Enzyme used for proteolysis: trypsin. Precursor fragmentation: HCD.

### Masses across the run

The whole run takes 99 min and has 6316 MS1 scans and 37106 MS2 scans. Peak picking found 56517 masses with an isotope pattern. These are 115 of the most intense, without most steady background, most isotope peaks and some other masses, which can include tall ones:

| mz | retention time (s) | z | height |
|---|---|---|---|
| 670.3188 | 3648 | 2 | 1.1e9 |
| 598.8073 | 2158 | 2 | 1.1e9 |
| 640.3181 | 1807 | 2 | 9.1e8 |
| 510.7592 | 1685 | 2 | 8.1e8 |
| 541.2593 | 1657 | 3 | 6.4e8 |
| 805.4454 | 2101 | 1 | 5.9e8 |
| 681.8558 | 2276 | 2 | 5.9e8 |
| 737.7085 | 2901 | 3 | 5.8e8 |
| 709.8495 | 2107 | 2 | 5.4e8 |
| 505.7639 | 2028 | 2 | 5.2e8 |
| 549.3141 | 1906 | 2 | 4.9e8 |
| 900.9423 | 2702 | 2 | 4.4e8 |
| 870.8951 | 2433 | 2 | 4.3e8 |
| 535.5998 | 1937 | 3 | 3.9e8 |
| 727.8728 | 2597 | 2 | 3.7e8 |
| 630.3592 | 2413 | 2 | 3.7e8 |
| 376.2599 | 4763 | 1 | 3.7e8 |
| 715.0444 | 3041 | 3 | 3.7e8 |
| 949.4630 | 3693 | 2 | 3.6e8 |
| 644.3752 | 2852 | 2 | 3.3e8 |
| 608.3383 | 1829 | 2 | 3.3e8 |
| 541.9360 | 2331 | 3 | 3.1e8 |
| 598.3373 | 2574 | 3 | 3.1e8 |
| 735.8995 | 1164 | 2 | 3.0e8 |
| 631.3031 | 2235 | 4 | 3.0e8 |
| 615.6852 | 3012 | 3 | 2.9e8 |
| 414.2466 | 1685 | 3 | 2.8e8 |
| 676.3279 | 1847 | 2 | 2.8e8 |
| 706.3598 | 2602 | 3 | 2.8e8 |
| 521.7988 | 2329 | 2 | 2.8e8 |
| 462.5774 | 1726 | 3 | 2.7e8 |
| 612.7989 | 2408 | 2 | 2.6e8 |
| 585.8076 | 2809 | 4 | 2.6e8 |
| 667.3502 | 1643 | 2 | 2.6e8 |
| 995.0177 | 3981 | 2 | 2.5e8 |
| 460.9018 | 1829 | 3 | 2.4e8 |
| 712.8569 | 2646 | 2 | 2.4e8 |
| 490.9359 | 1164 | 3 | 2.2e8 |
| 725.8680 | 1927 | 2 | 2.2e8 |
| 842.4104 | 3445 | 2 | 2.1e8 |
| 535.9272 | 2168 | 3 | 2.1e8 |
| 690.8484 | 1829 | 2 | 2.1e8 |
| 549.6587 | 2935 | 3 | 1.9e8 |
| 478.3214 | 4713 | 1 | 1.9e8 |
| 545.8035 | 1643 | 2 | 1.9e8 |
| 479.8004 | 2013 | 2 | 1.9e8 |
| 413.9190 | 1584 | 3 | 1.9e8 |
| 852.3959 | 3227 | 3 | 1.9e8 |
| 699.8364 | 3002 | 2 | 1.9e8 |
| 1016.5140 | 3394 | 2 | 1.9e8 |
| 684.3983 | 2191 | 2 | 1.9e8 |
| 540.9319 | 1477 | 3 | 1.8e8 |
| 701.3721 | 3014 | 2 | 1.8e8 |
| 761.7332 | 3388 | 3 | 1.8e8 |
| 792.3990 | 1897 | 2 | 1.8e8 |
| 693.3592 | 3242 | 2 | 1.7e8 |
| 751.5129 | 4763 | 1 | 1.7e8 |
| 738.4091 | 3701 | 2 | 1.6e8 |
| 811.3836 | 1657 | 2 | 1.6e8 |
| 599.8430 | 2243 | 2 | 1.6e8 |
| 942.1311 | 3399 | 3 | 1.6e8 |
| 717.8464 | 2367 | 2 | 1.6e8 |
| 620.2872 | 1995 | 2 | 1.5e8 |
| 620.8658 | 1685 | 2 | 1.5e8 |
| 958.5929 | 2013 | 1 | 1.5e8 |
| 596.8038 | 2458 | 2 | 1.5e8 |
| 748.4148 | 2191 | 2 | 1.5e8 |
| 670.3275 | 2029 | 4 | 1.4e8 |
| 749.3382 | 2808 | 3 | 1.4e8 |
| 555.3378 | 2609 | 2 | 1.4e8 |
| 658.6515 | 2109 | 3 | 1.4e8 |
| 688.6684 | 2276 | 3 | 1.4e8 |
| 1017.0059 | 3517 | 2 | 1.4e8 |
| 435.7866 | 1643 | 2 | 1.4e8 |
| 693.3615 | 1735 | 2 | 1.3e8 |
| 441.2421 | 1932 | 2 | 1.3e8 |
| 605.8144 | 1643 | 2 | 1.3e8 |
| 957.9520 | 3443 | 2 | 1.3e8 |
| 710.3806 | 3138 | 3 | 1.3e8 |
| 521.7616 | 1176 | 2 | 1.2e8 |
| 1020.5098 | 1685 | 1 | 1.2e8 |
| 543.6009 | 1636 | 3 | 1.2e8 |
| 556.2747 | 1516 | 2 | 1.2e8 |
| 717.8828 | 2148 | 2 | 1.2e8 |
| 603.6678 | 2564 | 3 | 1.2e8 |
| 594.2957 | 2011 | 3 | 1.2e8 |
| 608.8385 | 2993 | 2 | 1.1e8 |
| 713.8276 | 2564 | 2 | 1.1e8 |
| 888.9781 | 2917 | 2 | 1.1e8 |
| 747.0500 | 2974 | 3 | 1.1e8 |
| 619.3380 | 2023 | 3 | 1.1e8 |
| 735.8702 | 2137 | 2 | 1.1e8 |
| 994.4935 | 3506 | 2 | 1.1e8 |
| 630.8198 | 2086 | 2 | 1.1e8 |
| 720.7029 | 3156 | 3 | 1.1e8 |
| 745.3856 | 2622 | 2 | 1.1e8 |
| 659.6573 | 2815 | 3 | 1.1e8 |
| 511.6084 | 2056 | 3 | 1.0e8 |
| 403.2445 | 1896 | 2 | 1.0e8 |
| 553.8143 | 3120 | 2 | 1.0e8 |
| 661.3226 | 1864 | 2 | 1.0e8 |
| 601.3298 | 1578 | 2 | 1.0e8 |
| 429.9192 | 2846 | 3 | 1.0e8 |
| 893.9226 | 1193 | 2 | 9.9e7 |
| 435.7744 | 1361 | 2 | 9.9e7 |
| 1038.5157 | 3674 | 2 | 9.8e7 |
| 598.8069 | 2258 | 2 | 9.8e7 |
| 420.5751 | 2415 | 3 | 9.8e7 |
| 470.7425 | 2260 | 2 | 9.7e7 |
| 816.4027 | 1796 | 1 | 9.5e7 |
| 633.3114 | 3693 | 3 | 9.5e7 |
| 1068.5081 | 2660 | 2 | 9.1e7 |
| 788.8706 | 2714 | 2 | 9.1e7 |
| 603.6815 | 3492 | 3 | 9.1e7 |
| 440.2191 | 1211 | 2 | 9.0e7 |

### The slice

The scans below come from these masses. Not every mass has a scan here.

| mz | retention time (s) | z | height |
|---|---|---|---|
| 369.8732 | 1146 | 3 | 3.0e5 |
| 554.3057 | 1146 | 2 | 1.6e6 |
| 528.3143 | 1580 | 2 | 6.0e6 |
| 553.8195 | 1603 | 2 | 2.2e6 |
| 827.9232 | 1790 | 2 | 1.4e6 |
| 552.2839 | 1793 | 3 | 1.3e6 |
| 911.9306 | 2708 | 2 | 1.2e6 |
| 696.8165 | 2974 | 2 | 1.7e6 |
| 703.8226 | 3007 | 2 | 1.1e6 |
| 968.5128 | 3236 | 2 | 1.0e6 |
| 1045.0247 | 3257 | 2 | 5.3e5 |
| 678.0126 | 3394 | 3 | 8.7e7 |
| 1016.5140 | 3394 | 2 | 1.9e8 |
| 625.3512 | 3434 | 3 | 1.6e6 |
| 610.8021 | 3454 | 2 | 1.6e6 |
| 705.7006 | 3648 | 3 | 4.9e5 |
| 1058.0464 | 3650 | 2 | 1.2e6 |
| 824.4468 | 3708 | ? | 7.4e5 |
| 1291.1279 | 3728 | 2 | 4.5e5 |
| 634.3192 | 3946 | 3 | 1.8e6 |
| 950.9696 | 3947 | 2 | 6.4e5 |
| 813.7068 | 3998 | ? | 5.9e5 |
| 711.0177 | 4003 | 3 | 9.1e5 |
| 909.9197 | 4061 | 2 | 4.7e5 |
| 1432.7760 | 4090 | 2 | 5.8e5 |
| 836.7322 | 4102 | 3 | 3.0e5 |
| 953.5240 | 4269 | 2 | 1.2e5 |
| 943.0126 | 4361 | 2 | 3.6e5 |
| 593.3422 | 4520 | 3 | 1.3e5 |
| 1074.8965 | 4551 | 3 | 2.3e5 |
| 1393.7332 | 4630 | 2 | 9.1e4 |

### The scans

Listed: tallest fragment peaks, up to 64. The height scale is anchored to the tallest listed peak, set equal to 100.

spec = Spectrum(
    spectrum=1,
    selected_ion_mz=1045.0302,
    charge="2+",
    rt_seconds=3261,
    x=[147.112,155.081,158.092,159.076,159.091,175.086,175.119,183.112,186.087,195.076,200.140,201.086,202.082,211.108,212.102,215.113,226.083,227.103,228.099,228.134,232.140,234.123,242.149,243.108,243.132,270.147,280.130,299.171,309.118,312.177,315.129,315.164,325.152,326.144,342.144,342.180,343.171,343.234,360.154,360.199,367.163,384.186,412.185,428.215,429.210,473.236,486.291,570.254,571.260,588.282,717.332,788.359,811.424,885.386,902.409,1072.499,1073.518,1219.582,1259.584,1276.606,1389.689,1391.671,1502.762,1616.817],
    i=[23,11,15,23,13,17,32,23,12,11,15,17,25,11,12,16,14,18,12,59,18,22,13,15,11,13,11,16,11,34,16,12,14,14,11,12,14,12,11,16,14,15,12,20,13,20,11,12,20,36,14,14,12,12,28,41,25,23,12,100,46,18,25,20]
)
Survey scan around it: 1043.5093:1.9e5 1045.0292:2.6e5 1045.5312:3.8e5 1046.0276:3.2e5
Annotated peaks: no assignments
Best hit: no peptide assigned

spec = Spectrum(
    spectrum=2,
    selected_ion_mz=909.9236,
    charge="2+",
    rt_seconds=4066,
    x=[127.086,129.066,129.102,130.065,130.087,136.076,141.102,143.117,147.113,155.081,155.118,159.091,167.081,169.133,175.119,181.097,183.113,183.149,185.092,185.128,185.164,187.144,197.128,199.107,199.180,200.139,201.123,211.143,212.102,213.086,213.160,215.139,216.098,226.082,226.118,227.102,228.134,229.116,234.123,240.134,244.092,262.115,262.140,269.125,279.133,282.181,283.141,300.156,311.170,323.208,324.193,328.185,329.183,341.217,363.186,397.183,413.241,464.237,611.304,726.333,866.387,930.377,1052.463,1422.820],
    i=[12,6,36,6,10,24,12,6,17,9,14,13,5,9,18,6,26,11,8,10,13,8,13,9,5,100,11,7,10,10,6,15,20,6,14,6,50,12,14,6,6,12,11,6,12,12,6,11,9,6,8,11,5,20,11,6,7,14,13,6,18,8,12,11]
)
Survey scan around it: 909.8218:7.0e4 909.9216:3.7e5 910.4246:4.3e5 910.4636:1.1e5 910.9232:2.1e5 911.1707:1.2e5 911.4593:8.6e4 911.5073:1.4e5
Annotated peaks: 129.102 y1-18, 130.087 y1-17, 147.113 y1, 159.091 imm. W, 200.139 a2, 228.134 b2, 262.140 y2, 311.170 LTN-18 internal, 323.208 b3-18, 324.193 b3-17, 329.183 LTN internal, 341.217 b3, 363.186 y3, 464.237 y4, 611.304 y5, 726.333 y6, 866.387 y8-64, 930.377 y8, 1052.463 y9-64
Best hit: NLLTNFWGM(ox)DFTTDK [probable, 95%]

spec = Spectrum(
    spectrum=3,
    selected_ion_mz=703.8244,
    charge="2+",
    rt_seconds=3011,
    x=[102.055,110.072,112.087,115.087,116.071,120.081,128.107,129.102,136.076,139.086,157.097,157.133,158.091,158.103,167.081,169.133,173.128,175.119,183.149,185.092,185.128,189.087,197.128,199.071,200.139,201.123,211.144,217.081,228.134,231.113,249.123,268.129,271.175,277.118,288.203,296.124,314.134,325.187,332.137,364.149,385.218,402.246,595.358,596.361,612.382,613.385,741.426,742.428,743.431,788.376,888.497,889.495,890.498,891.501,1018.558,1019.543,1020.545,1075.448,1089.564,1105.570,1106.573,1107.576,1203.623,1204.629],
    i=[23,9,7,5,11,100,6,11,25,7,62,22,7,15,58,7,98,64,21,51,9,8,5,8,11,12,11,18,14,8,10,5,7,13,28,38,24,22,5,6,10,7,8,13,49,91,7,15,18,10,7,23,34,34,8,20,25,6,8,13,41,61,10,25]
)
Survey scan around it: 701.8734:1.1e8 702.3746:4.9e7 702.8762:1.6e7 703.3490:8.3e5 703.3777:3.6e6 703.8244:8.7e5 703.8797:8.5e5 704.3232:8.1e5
Annotated peaks: 112.087 imm. R-17, 120.081 imm. F, 136.076 imm. Y, 157.133 a2, 158.091 y1-17, 175.119 y1, 185.128 b2, 332.137 y2-17, 788.376 y5, 1075.448 y8
Best hit: ALFGDDYYIC(pam)R [possible, 40%]

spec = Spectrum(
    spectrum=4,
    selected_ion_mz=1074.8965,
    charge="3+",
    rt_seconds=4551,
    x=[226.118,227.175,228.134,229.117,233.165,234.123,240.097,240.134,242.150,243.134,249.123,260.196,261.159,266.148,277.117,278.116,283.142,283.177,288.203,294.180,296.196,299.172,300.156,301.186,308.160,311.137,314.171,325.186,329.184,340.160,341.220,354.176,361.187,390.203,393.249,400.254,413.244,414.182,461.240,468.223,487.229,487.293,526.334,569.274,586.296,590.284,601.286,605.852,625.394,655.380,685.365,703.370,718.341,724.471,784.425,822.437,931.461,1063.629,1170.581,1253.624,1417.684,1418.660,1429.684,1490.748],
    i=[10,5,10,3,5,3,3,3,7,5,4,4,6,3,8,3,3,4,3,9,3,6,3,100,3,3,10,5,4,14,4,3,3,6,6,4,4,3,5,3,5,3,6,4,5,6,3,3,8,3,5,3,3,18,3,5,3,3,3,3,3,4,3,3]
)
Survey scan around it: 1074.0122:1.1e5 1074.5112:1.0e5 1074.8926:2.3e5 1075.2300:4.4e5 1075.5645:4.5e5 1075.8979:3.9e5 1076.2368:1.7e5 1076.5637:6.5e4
Annotated peaks: 283.177 y3-18, 301.186 y3, 314.171 b3, 329.184 TVQ internal, 341.220 VQL internal, 390.203 EIF internal, 400.254 y4, 461.240 b4, 487.293 y5, 590.284 b5, 685.365 b6-18, 703.370 b6, 822.437 y8, 931.461 b8, 1170.581 b11-18, 1253.624 y12
Best hit: AEIFELNNGTVQLLVTNLGC(cam)TITSFSVPGK [probable, 90%]

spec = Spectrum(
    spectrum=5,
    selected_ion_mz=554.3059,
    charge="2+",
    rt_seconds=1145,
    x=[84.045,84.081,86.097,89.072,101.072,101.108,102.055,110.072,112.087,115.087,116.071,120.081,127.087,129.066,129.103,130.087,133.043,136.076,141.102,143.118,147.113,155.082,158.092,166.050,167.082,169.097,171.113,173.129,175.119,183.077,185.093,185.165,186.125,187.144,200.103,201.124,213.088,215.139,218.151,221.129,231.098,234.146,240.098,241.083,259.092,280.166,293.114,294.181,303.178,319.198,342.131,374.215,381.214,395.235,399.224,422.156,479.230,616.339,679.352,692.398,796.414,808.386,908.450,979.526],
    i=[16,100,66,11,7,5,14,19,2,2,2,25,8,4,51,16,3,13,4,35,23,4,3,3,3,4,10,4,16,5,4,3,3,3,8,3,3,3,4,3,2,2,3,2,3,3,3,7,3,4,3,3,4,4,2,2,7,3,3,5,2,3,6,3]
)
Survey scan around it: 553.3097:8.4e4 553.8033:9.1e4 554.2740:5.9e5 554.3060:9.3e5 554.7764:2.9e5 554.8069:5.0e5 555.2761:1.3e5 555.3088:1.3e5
Annotated peaks: 84.045 imm. E-18, 84.081 imm. K-17, 86.097 imm. L/I, 101.108 a1, 102.055 imm. E, 120.081 imm. F, 129.103 y1-18, 130.087 y1-17, 147.113 y1, 169.097 b2-17, 186.125 b2, 294.181 y2, 395.235 y3, 399.224 TPSI internal, 692.398 y6, 796.414 b8-18, 979.526 y9
Best hit: KGETPSITFK [confident, 99%]

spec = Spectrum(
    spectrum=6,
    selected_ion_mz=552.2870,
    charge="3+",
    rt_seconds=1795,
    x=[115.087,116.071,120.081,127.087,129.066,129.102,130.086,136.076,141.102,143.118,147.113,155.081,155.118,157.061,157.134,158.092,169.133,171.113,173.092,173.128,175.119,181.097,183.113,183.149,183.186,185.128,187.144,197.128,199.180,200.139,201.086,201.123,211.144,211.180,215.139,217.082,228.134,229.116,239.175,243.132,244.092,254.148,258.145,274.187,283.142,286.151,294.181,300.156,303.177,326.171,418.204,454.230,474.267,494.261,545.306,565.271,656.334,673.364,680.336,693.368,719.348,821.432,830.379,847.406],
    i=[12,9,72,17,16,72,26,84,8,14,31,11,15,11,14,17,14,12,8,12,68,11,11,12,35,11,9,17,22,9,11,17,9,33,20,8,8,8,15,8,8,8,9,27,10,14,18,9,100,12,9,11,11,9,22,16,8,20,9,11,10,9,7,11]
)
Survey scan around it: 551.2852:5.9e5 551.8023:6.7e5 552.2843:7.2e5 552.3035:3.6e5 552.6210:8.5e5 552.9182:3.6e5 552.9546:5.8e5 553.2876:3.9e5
Annotated peaks: 158.092 y1-17, 169.133 a2, 175.119 y1, 197.128 b2, 274.187 y2, 326.171 b3, 454.230 b4, 474.267 y4, 545.306 y5, 656.334 y6-17, 673.364 y6
Best hit: PVEQSDAAAIQAAEVR [confident, 99%]

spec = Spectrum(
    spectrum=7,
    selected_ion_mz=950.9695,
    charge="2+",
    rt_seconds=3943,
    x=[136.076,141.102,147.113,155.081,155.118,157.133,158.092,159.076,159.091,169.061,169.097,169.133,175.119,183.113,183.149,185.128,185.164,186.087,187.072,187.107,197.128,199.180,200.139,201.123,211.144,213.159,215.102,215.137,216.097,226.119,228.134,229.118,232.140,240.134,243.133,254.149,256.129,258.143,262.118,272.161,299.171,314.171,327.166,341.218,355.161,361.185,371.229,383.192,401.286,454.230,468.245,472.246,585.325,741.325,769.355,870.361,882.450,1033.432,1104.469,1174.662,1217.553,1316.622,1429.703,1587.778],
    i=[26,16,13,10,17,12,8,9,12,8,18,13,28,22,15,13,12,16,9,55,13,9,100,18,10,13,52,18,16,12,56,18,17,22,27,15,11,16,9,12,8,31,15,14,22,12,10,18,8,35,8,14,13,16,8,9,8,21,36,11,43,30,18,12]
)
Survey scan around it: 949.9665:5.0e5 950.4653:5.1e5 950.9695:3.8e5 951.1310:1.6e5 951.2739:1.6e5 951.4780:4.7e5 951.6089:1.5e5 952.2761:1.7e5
Annotated peaks: 136.076 imm. Y, 157.133 AL-28 internal, 158.092 y1-17, 159.076 SA internal, 169.061 EG-18 internal, 175.119 y1, 185.128 AL internal, 185.164 LV-28 internal, 187.072 EG internal, 187.107 a2, 213.159 LV internal, 215.102 b2, 232.140 y2, 240.134 VSA-18 internal, 254.149 SAL-18 internal, 258.143 VSA internal, 272.161 SAL internal, 314.171 b3, 361.185 y3, 371.229 VSAL internal, 383.192 b4-18, 454.230 b5-18, 585.325 b6, 741.325 y6, 870.361 y7, 1033.432 y8, 1104.469 y9, 1217.553 y10, 1316.622 y11, 1429.703 y12, 1587.778 y14
Best hit: DVVSALVLAYENHEEGR [confident, 99%]

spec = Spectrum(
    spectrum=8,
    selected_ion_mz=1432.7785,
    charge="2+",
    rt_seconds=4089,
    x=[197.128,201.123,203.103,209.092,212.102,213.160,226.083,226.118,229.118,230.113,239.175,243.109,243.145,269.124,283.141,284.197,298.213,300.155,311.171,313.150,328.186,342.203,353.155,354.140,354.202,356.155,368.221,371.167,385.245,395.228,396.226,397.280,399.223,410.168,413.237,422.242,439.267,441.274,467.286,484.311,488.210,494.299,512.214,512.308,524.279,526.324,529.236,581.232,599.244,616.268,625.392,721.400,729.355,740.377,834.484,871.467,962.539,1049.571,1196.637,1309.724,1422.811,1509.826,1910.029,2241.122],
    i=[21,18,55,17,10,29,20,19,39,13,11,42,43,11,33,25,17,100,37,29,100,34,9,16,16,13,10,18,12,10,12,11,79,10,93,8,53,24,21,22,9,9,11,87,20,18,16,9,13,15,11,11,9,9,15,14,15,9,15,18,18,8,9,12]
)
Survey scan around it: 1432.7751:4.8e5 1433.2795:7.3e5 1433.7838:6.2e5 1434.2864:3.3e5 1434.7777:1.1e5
Annotated peaks: 203.103 y2, 213.160 b2, 283.141 PGQ internal, 298.213 LAI internal, 300.155 DLA internal, 311.171 PVN internal, 313.150 y3-18, 328.186 b3, 342.203 LDL internal, 371.167 QNQ internal, 396.226 PGQL internal, 413.237 LDLA internal, 439.267 PVNK internal, 441.274 b4, 484.311 a5, 494.299 b5-18, 512.308 b5, 524.279 PGQLQ internal, 625.392 b6
Best hit: VLDLAIPVNKPGQLQSFLLSGTQNQPS [possible, 60%]

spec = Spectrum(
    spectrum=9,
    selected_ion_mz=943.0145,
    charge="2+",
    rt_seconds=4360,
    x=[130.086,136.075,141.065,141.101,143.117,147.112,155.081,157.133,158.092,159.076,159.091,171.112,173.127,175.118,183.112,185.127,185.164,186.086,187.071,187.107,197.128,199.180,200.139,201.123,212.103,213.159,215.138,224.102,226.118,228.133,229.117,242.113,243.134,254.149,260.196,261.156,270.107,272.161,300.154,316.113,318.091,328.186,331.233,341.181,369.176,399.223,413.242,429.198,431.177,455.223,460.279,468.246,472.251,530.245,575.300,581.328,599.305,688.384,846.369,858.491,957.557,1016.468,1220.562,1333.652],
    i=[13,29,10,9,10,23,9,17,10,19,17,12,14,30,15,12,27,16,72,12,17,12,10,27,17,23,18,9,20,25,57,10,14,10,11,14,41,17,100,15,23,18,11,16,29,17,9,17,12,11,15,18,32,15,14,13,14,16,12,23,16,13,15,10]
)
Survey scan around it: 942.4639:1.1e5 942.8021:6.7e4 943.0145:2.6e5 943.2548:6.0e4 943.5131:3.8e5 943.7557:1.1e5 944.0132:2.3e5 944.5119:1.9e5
Annotated peaks: 130.086 y1-17, 147.112 y1, 159.076 a2, 187.071 b2, 260.196 y2, 272.161 a3, 300.154 b3, 316.113 DEA internal, 318.091 SDD internal, 328.186 DLV internal, 331.233 y3, 399.223 b4, 429.198 IDEA internal, 431.177 SDDL internal, 460.279 y4, 468.246 b5-18, 575.300 y5, 688.384 y6, 858.491 y8, 957.557 y9
Best hit: GELVSDDLVVGIIDEAIK [confident, 99%]

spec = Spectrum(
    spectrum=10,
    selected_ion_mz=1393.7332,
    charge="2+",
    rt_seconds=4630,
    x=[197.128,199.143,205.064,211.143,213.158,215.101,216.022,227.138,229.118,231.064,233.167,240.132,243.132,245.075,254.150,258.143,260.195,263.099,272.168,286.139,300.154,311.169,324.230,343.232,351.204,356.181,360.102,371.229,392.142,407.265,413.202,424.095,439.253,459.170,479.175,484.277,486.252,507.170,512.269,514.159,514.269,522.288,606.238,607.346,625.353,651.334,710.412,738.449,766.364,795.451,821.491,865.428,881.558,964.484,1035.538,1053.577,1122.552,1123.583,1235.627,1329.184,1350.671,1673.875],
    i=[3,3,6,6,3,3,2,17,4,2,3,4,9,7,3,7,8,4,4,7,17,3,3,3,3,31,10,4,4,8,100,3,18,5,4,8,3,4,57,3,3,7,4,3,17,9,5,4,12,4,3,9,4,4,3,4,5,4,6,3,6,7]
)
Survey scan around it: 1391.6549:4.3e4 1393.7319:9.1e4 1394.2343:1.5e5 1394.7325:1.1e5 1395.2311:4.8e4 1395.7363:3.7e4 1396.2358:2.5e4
Annotated peaks: 199.143 a2, 205.064 GM(ox) internal, 211.143 PL internal, 213.158 VL internal, 215.101 VD internal, 227.138 b2, 229.118 LD internal, 240.132 SAV-18 internal, 243.132 LE internal, 245.075 DE internal, 258.143 SAV internal, 260.195 y2, 263.099 DF internal, 286.139 EGV internal, 300.154 LEG internal, 324.230 PLL internal, 356.181 b3, 360.102 DED internal, 371.229 ISAV internal, 392.142 EDF internal, 407.265 y3, 413.202 b4, 439.253 PLLD internal, 459.170 VDED internal, 484.277 a5, 507.170 DEDF internal, 512.269 b5, 522.288 y4, 607.346 b6-18, 625.353 b6, 651.334 y5, 738.449 b7, 766.364 y6, 795.451 b8, 865.428 y7, 964.484 y8, 1035.538 y9, 1122.552 y10, 1235.627 y11, 1350.671 y12, 1673.875 y15
Best hit: (ac)-ALEGVLLGM(ox)GNPLLDISAVVDEDFLK [confident, 99%]

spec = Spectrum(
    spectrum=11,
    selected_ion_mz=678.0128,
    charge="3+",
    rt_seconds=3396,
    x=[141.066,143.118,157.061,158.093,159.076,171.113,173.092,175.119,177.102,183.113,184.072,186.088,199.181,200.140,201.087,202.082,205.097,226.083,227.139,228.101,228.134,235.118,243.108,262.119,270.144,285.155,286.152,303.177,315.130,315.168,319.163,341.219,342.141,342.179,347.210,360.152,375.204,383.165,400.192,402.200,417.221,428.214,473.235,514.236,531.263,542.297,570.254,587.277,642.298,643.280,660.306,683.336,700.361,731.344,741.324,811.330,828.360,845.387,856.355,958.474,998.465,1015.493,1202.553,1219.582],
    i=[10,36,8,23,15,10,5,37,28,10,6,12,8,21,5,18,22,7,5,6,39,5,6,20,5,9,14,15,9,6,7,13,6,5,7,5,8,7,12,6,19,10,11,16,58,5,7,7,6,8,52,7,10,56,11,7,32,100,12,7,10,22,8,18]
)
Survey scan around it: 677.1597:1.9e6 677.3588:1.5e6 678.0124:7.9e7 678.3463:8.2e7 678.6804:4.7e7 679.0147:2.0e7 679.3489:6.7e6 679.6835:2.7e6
Annotated peaks: 141.066 b2-18, 143.118 LG-28 internal, 158.093 y1-17, 159.076 b2, 171.113 LG internal, 173.092 AE-28 internal, 175.119 y1, 177.102 GF-28 internal, 184.072 SN-18 internal, 186.088 NA internal, 200.140 NL-28 internal, 201.087 AE internal, 202.082 SN internal, 205.097 GF internal, 228.101 b3-18, 228.134 NL internal, 243.108 NQ internal, 262.119 GFG internal, 285.155 GIN internal, 286.152 y2-17, 303.177 y2, 315.130 NAE internal, 315.168 SNL internal, 341.219 LNL internal, 342.141 b4-18, 342.179 NLN internal, 360.152 b4, 375.204 LGFG internal, 400.192 y3-17, 402.200 SSNL internal, 417.221 y3, 428.214 INAE internal, 473.235 b5, 514.236 y4-17, 531.263 y4, 570.254 b6-17, 587.277 b6, 642.298 y5-18, 643.280 y5-17, 660.306 y5, 683.336 b7-17, 700.361 b7, 731.344 y6, 828.360 y7-17, 845.387 y7, 958.474 y8, 998.465 y9-17, 1015.493 y9, 1202.553 y11-17, 1219.582 y11
Best hit: ASSNLNLLGFGINAENNQR [confident, 99%]

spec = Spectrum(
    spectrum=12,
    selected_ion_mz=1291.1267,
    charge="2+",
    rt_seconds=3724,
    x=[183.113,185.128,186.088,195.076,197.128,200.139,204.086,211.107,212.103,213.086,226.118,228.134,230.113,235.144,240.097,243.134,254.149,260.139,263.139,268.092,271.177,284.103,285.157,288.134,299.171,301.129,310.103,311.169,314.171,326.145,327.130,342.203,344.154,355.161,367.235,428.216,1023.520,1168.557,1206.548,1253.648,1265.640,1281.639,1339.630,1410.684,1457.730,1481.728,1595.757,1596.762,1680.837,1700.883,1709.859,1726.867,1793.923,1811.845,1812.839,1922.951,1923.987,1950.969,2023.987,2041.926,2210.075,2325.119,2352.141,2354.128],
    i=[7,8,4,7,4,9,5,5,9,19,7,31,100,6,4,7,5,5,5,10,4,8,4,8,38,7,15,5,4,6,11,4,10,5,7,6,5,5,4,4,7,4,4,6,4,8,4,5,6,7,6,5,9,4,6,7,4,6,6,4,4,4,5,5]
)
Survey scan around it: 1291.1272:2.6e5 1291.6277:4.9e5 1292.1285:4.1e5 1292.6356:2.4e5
Annotated peaks: 185.128 AL internal, 186.088 NA internal, 200.139 a2, 211.107 b2-17, 212.103 y2-18, 213.086 y2-17, 228.134 b2, 230.113 y2, 243.134 LE internal, 260.139 TW-28 internal, 271.177 a3, 288.134 TW internal, 299.171 b3, 301.129 WN internal, 314.171 ALE internal, 326.145 y3-18, 327.130 y3-17, 344.154 y3, 428.216 NALE internal, 1023.520 b9, 1168.557 y21-18^2, 1265.640 b11, 1481.728 b13, 1595.757 b15, 1596.762 b15 13C, 1811.845 y16-17, 1812.839 y16-17 13C, 1950.969 b18, 2352.141 b21, 2354.128 y21
Best hit: LNALEPDNRIESEGGLIETWNPN [probable, 90%]

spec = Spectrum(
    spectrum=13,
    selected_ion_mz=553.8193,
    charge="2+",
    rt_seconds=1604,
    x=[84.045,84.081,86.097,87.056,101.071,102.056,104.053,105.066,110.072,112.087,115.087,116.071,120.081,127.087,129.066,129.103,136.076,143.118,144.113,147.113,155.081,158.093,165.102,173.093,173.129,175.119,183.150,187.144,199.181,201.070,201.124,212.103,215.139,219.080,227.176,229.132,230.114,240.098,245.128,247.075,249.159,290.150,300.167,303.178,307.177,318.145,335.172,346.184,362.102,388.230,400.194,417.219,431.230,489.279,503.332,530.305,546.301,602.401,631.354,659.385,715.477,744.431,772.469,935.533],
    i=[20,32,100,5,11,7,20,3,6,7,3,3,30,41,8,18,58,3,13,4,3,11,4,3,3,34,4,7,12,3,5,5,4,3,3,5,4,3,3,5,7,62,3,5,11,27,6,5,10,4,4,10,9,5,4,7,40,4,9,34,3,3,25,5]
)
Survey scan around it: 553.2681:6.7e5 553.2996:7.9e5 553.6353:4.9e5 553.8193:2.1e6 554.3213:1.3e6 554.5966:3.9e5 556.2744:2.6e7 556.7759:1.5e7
Annotated peaks: 84.045 imm. E-18, 84.081 imm. K-17, 86.097 imm. L/I, 87.056 imm. N, 102.056 imm. E, 112.087 imm. R-17, 136.076 imm. Y, 144.113 a1, 158.093 y1-17, 175.119 y1, 307.177 a2, 318.145 b2-17, 335.172 b2, 431.230 b3-17, 659.385 y5, 772.469 y6, 935.533 y7
Best hit: K(carb)YLNEKLR [probable, 90%]

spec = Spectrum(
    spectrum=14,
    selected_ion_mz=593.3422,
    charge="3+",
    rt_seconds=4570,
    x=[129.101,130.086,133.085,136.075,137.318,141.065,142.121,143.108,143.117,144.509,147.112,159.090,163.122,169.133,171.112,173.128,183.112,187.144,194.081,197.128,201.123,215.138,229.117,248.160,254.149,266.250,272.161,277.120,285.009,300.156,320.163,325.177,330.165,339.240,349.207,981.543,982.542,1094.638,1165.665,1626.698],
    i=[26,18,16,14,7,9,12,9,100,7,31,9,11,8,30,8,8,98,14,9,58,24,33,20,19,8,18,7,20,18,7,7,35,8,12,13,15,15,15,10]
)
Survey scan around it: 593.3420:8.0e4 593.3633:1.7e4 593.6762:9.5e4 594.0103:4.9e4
Annotated peaks: no assignments
Best hit: no reliable match

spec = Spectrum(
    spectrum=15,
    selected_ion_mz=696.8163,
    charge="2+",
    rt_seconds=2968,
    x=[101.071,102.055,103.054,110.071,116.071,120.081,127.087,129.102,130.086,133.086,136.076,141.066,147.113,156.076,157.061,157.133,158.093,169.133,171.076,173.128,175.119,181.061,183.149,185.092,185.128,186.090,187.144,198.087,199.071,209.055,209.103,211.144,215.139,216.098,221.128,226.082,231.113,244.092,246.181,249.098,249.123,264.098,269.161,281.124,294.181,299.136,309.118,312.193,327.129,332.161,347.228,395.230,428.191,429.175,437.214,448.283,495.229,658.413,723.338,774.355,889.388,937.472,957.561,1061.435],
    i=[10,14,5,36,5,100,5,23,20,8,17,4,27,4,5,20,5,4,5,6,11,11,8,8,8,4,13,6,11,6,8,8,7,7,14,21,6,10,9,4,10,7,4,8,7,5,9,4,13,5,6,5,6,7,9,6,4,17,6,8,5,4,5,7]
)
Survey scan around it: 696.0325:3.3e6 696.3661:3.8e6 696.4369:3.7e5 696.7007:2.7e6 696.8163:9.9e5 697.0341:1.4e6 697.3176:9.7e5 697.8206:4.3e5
Annotated peaks: 120.081 imm. F, 136.076 imm. Y, 157.133 a2, 158.093 y1-17, 175.119 y1, 185.128 b2, 774.355 y5, 889.388 y6, 1061.435 y8
Best hit: ALFGDDYYIC(cam)R [confident, 99%]

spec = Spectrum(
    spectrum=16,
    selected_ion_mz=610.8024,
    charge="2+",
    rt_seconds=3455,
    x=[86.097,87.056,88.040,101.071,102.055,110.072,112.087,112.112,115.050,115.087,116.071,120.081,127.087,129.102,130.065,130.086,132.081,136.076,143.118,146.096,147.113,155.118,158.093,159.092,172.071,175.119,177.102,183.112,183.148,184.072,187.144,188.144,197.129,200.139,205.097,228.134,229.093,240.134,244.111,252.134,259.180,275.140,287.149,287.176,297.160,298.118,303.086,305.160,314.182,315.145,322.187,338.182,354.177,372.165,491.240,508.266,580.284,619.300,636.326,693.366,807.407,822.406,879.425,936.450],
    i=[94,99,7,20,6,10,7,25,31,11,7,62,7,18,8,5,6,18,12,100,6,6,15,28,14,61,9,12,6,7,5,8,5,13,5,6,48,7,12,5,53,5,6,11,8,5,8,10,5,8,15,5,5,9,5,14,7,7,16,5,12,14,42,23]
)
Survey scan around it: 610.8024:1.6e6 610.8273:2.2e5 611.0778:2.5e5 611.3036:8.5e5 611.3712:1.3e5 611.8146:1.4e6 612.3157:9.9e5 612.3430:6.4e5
Annotated peaks: 86.097 imm. L/I, 87.056 a2, 101.071 imm. Q, 112.087 imm. R-17, 115.050 b2, 120.081 imm. F, 158.093 y1-17, 159.092 imm. W, 172.071 GN internal, 175.119 y1, 200.139 NL-28 internal, 228.134 NL internal, 229.093 b3, 287.149 WQ-28 internal, 305.160 y2-17, 315.145 WQ internal, 322.187 y2, 372.165 GWQ internal, 491.240 y3-17, 508.266 y3, 619.300 y4-17, 636.326 y4, 822.406 y5, 879.425 y6
Best hit: GGNLGWQWFR [confident, 99%]

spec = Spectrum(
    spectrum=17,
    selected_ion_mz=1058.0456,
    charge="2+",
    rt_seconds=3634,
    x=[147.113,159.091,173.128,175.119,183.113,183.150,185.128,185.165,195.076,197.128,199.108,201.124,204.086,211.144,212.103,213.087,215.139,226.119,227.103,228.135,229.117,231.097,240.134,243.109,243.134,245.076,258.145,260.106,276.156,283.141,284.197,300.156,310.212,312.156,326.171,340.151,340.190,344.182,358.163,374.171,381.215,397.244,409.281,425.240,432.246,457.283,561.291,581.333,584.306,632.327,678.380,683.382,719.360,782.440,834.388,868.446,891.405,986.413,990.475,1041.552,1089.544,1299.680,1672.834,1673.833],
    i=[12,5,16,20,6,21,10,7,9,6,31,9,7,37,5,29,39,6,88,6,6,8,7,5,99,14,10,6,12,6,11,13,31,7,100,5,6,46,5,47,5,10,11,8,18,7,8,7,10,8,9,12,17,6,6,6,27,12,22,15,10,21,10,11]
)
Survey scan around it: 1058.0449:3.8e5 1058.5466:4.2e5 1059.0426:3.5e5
Annotated peaks: 147.113 y1, 173.128 TV-28 internal, 183.113 TV-18 internal, 183.150 PL-28 internal, 197.128 VP internal, 199.108 PE-28 internal, 201.124 TV internal, 211.144 PL internal, 213.087 ET-18 internal, 215.139 a2, 227.103 PE internal, 229.117 VE internal, 231.097 ET internal, 243.134 b2, 258.145 y2-18, 276.156 y2, 310.212 PLV internal, 326.171 b3-18, 344.182 b3, 374.171 PEF internal, 409.281 PLVV internal, 425.240 b4-18, 432.246 y4, 457.283 FPLV internal, 561.291 y5, 581.333 PLVVGD internal, 584.306 PEFPL internal, 632.327 y6, 683.382 PEFPLV internal, 719.360 y7, 834.388 y8, 891.405 y9, 990.475 y10, 1089.544 y11, 1299.680 y13, 1672.834 y16, 1673.833 y16 13C
Best hit: IETVPEFPLVVGDSAEGVEK [confident, 99%]

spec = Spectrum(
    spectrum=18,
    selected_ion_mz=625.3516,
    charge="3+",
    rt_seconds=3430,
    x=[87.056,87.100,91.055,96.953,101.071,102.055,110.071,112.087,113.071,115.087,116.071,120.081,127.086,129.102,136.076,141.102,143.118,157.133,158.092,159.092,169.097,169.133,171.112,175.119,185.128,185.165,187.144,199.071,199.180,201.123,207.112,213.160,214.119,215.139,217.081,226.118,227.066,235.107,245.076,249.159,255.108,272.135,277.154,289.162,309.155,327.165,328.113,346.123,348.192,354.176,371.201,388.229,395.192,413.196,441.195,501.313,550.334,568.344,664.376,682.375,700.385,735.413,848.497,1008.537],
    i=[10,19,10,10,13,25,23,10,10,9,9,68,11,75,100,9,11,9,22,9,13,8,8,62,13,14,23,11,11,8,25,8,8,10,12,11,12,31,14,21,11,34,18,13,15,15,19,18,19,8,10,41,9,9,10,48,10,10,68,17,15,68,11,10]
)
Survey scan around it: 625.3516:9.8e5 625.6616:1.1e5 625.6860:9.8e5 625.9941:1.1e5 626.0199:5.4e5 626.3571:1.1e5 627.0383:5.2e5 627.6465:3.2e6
Annotated peaks: 87.056 imm. N, 102.055 a1, 112.087 imm. R-17, 136.076 imm. Y, 141.102 PA-28 internal, 157.133 IA-28 internal, 158.092 y1-17, 169.097 PA internal, 175.119 y1, 185.128 IA internal, 185.165 LV-28 internal, 187.144 TI-28 internal, 207.112 AY-28 internal, 213.160 LV internal, 214.119 VN internal, 215.139 TI internal, 217.081 a2, 226.118 PAG internal, 227.066 b2-18, 235.107 AY internal, 245.076 b2, 249.159 YL-28 internal, 272.135 y2-17, 277.154 YL internal, 289.162 y2, 327.165 PAGT internal, 328.113 b3-18, 346.123 b3, 348.192 IAY internal, 371.201 y3-17, 388.229 y3, 441.195 b4-18, 501.313 y4, 664.376 y5, 682.375 b6-18, 700.385 b6, 735.413 y6, 848.497 y7, 1008.537 b10-18
Best hit: EDTIKLPAGTIAYLVNR [confident, 99%]

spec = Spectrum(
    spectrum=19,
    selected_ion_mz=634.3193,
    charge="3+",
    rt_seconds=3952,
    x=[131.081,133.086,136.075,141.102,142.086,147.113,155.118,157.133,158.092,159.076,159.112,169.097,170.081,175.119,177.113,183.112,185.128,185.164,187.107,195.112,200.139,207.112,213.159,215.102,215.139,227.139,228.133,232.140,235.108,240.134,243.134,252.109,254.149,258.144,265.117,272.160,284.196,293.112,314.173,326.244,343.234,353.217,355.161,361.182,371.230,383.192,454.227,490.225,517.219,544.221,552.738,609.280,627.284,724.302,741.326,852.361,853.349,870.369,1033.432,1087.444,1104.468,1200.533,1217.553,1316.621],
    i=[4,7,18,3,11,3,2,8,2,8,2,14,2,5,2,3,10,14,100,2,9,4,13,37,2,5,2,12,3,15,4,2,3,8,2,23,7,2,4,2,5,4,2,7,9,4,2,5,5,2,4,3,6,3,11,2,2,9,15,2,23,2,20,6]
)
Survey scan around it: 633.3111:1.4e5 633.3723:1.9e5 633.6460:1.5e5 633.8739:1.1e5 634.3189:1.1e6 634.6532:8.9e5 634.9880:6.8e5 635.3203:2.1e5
The same neutral mass as scan 7, at another charge and at about the same time. Recurring here: scan 7's y2, y3, y6, y7, y8, y9, y10 and y11.
Annotated peaks: 131.081 SA-28 internal, 136.075 imm. Y, 157.133 AL-28 internal, 158.092 y1-17, 159.076 SA internal, 175.119 y1, 185.128 AL internal, 185.164 LV-28 internal, 187.107 a2, 207.112 AY-28 internal, 213.159 LV internal, 215.102 b2, 232.140 y2, 235.108 AY internal, 240.134 VSA-18 internal, 252.109 NH internal, 254.149 SAL-18 internal, 258.144 VSA internal, 265.117 YE-28 internal, 272.160 SAL internal, 284.196 ALV internal, 293.112 YE internal, 314.173 b3, 326.244 LVL internal, 361.182 y3, 371.230 VSAL internal, 383.192 b4-18, 454.227 b5-18, 490.225 y4, 517.219 y8^2, 544.221 y9-17^2, 552.738 y9^2, 609.280 y10^2, 627.284 y5, 724.302 y6-17, 741.326 y6, 852.361 y7-18, 853.349 y7-17, 870.369 y7, 1033.432 y8, 1087.444 y9-17, 1104.468 y9, 1200.533 y10-17, 1217.553 y10, 1316.621 y11
Best hit: DVVSALVLAYENHEEGR [confident, 99%]

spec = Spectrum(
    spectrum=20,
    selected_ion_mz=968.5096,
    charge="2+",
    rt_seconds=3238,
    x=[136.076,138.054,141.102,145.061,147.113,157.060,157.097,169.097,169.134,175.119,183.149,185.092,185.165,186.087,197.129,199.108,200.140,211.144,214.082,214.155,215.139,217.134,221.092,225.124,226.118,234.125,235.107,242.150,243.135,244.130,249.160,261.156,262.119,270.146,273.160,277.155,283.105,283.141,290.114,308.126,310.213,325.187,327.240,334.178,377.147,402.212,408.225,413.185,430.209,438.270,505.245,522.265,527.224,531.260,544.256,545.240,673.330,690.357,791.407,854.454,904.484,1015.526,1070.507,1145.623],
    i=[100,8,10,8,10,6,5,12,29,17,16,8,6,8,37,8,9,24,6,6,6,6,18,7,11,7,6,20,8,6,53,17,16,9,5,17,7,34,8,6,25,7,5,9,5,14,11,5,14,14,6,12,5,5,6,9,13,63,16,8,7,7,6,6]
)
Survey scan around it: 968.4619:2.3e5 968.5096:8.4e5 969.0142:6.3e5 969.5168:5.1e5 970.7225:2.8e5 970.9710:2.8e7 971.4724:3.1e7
Annotated peaks: 136.076 imm. Y, 141.102 PA-28 internal, 145.061 GS internal, 147.113 y1, 157.097 SP-28 internal, 169.097 PA internal, 169.134 PV-28 internal, 185.092 SP internal, 186.087 AN internal, 197.129 PV internal, 199.108 TP internal, 214.155 LQ-28 internal, 215.139 LT internal, 221.092 YG internal, 234.125 NF-28 internal, 242.150 LQ internal, 244.130 y2-17, 249.160 a2, 261.156 y2, 262.119 NF internal, 270.146 TPA internal, 277.155 b2, 283.141 PAN internal, 290.114 YGS-18 internal, 308.126 YGS internal, 310.213 PVL internal, 334.178 b3, 408.225 y3, 430.209 PANF internal, 438.270 PVLQ internal, 505.245 y4-17, 522.265 y4, 544.256 PANFN internal, 673.330 y6-17, 690.357 y6, 904.484 b9, 1145.623 b11
Best hit: LYGSSSPVLQLTPANFNK [confident, 99%]

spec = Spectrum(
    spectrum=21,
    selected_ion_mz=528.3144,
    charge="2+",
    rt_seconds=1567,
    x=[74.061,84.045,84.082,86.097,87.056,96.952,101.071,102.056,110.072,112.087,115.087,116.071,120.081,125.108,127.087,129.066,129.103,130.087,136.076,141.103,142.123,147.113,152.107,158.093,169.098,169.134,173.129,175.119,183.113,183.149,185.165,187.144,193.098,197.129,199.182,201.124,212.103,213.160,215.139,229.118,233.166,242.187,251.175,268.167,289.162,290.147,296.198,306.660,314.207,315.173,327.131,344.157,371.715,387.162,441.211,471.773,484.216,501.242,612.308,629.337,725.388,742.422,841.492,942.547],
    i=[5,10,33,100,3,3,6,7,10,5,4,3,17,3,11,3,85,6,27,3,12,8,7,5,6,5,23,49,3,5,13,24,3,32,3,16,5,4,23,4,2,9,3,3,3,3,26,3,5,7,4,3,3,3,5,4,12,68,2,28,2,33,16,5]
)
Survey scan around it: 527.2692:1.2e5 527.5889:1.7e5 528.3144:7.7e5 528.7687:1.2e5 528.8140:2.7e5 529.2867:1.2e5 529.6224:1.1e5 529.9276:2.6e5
Annotated peaks: 74.061 imm. T, 84.082 imm. K-17, 86.097 imm. L/I, 87.056 imm. N, 112.087 imm. R-17, 158.093 y1-17, 173.129 TV-28 internal, 175.119 y1, 183.113 TV-18 internal, 185.165 VL-28 internal, 187.144 a2, 197.129 b2-18, 201.124 TV internal, 212.103 PN internal, 213.160 VL internal, 215.139 b2, 242.187 LK internal, 290.147 y2, 296.198 b3-18, 306.660 y5-17^2, 314.207 b3, 315.173 y5^2, 327.131 PND internal, 371.715 y6^2, 387.162 y3-17, 471.773 y8^2, 484.216 y4-17, 501.242 y4, 612.308 y5-17, 629.337 y5, 725.388 y6-17, 742.422 y6, 841.492 y7, 942.547 y8
Best hit: LTVLKPNDR [confident, 99%]

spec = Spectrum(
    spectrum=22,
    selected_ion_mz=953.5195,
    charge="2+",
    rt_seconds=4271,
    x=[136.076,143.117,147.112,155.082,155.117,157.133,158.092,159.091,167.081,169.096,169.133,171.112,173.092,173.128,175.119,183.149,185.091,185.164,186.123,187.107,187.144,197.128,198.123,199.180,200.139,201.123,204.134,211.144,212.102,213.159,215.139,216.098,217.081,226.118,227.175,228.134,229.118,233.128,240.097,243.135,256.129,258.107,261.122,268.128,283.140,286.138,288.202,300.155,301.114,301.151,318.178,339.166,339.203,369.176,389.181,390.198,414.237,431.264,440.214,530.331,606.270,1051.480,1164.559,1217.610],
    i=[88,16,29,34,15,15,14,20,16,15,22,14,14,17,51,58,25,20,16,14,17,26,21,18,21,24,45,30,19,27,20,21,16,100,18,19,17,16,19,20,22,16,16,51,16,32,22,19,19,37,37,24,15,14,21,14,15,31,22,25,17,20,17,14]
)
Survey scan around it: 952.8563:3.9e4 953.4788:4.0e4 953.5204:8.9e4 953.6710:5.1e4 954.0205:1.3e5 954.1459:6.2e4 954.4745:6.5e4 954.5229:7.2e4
Annotated peaks: 136.076 imm. Y, 147.112 y1, 183.149 a2, 186.123 y2-18, 187.107 y2-17, 204.134 y2, 211.144 b2, 301.151 y3-17, 318.178 y3, 339.203 b3, 389.181 PQY internal, 414.237 y4-17, 431.264 y4, 530.331 y5, 1051.480 b9, 1164.559 b10
Best hit: LPQYTDADFILVVLNGK [confident, 99%]

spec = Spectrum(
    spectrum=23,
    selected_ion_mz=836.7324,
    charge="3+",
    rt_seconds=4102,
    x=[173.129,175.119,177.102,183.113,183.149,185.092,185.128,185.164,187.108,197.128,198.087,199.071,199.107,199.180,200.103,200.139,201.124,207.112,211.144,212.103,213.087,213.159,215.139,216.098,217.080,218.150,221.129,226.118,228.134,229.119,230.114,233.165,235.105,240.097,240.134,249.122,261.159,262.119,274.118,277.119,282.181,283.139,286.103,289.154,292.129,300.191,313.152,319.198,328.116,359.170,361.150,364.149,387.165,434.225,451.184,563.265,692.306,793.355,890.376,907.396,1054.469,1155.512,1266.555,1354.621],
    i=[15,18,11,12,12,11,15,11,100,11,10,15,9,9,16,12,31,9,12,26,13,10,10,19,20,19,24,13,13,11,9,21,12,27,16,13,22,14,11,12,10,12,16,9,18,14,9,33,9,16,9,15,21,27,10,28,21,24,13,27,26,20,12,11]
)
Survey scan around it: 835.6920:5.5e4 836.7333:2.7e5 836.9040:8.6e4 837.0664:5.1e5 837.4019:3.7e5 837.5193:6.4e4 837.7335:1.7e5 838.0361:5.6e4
Annotated peaks: 187.108 b2, 200.139 y2-18, 201.124 y2-17, 218.150 y2, 274.118 SGF-18 internal, 282.181 b3-18, 292.129 SGF internal, 300.191 b3, 319.198 y3, 364.149 SEF internal, 434.225 y4, 451.184 FSSE internal, 563.265 y5, 692.306 y6, 793.355 y7, 890.376 y8-17, 907.396 y8, 1054.469 y9, 1155.512 y10, 1266.555 y11-17, 1354.621 y12
Best hit: SVLSGFSSEFLAQTFNTEEDTAK [confident, 99%]

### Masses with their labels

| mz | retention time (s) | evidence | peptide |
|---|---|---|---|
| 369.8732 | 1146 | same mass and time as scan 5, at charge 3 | KGETPSITFK |
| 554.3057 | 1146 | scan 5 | KGETPSITFK |
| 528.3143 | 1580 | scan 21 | LTVLKPNDR |
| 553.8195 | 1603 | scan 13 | K(carb)YLNEKLR |
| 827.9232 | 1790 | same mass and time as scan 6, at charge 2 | PVEQSDAAAIQAAEVR |
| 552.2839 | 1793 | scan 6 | PVEQSDAAAIQAAEVR |
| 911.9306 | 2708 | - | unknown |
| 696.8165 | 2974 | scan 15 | ALFGDDYYIC(cam)R |
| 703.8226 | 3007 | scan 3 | ALFGDDYYIC(pam)R (only a guess) |
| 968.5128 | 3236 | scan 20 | LYGSSSPVLQLTPANFNK |
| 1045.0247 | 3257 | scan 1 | unknown |
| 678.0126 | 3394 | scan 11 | ASSNLNLLGFGINAENNQR |
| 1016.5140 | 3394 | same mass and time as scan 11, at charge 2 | ASSNLNLLGFGINAENNQR |
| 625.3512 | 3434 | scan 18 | EDTIKLPAGTIAYLVNR |
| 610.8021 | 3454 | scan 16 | GGNLGWQWFR |
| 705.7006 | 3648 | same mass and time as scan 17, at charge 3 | IETVPEFPLVVGDSAEGVEK |
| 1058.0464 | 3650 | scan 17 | IETVPEFPLVVGDSAEGVEK |
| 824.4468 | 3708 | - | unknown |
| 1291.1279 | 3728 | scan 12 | LNALEPDNRIESEGGLIETWNPN |
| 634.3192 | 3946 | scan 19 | DVVSALVLAYENHEEGR |
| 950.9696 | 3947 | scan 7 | DVVSALVLAYENHEEGR |
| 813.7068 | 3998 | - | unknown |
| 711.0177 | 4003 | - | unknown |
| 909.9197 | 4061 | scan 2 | NLLTNFWGM(ox)DFTTDK |
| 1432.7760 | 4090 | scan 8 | VLDLAIPVNKPGQLQSFLLSGTQNQPS (uncertain) |
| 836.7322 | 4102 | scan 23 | SVLSGFSSEFLAQTFNTEEDTAK |
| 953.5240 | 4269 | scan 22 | LPQYTDADFILVVLNGK |
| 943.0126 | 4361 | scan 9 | GELVSDDLVVGIIDEAIK |
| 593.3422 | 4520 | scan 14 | unknown |
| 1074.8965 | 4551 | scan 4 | AEIFELNNGTVQLLVTNLGC(cam)TITSFSVPGK |
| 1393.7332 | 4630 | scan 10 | (ac)-ALEGVLLGM(ox)GNPLLDISAVVDEDFLK |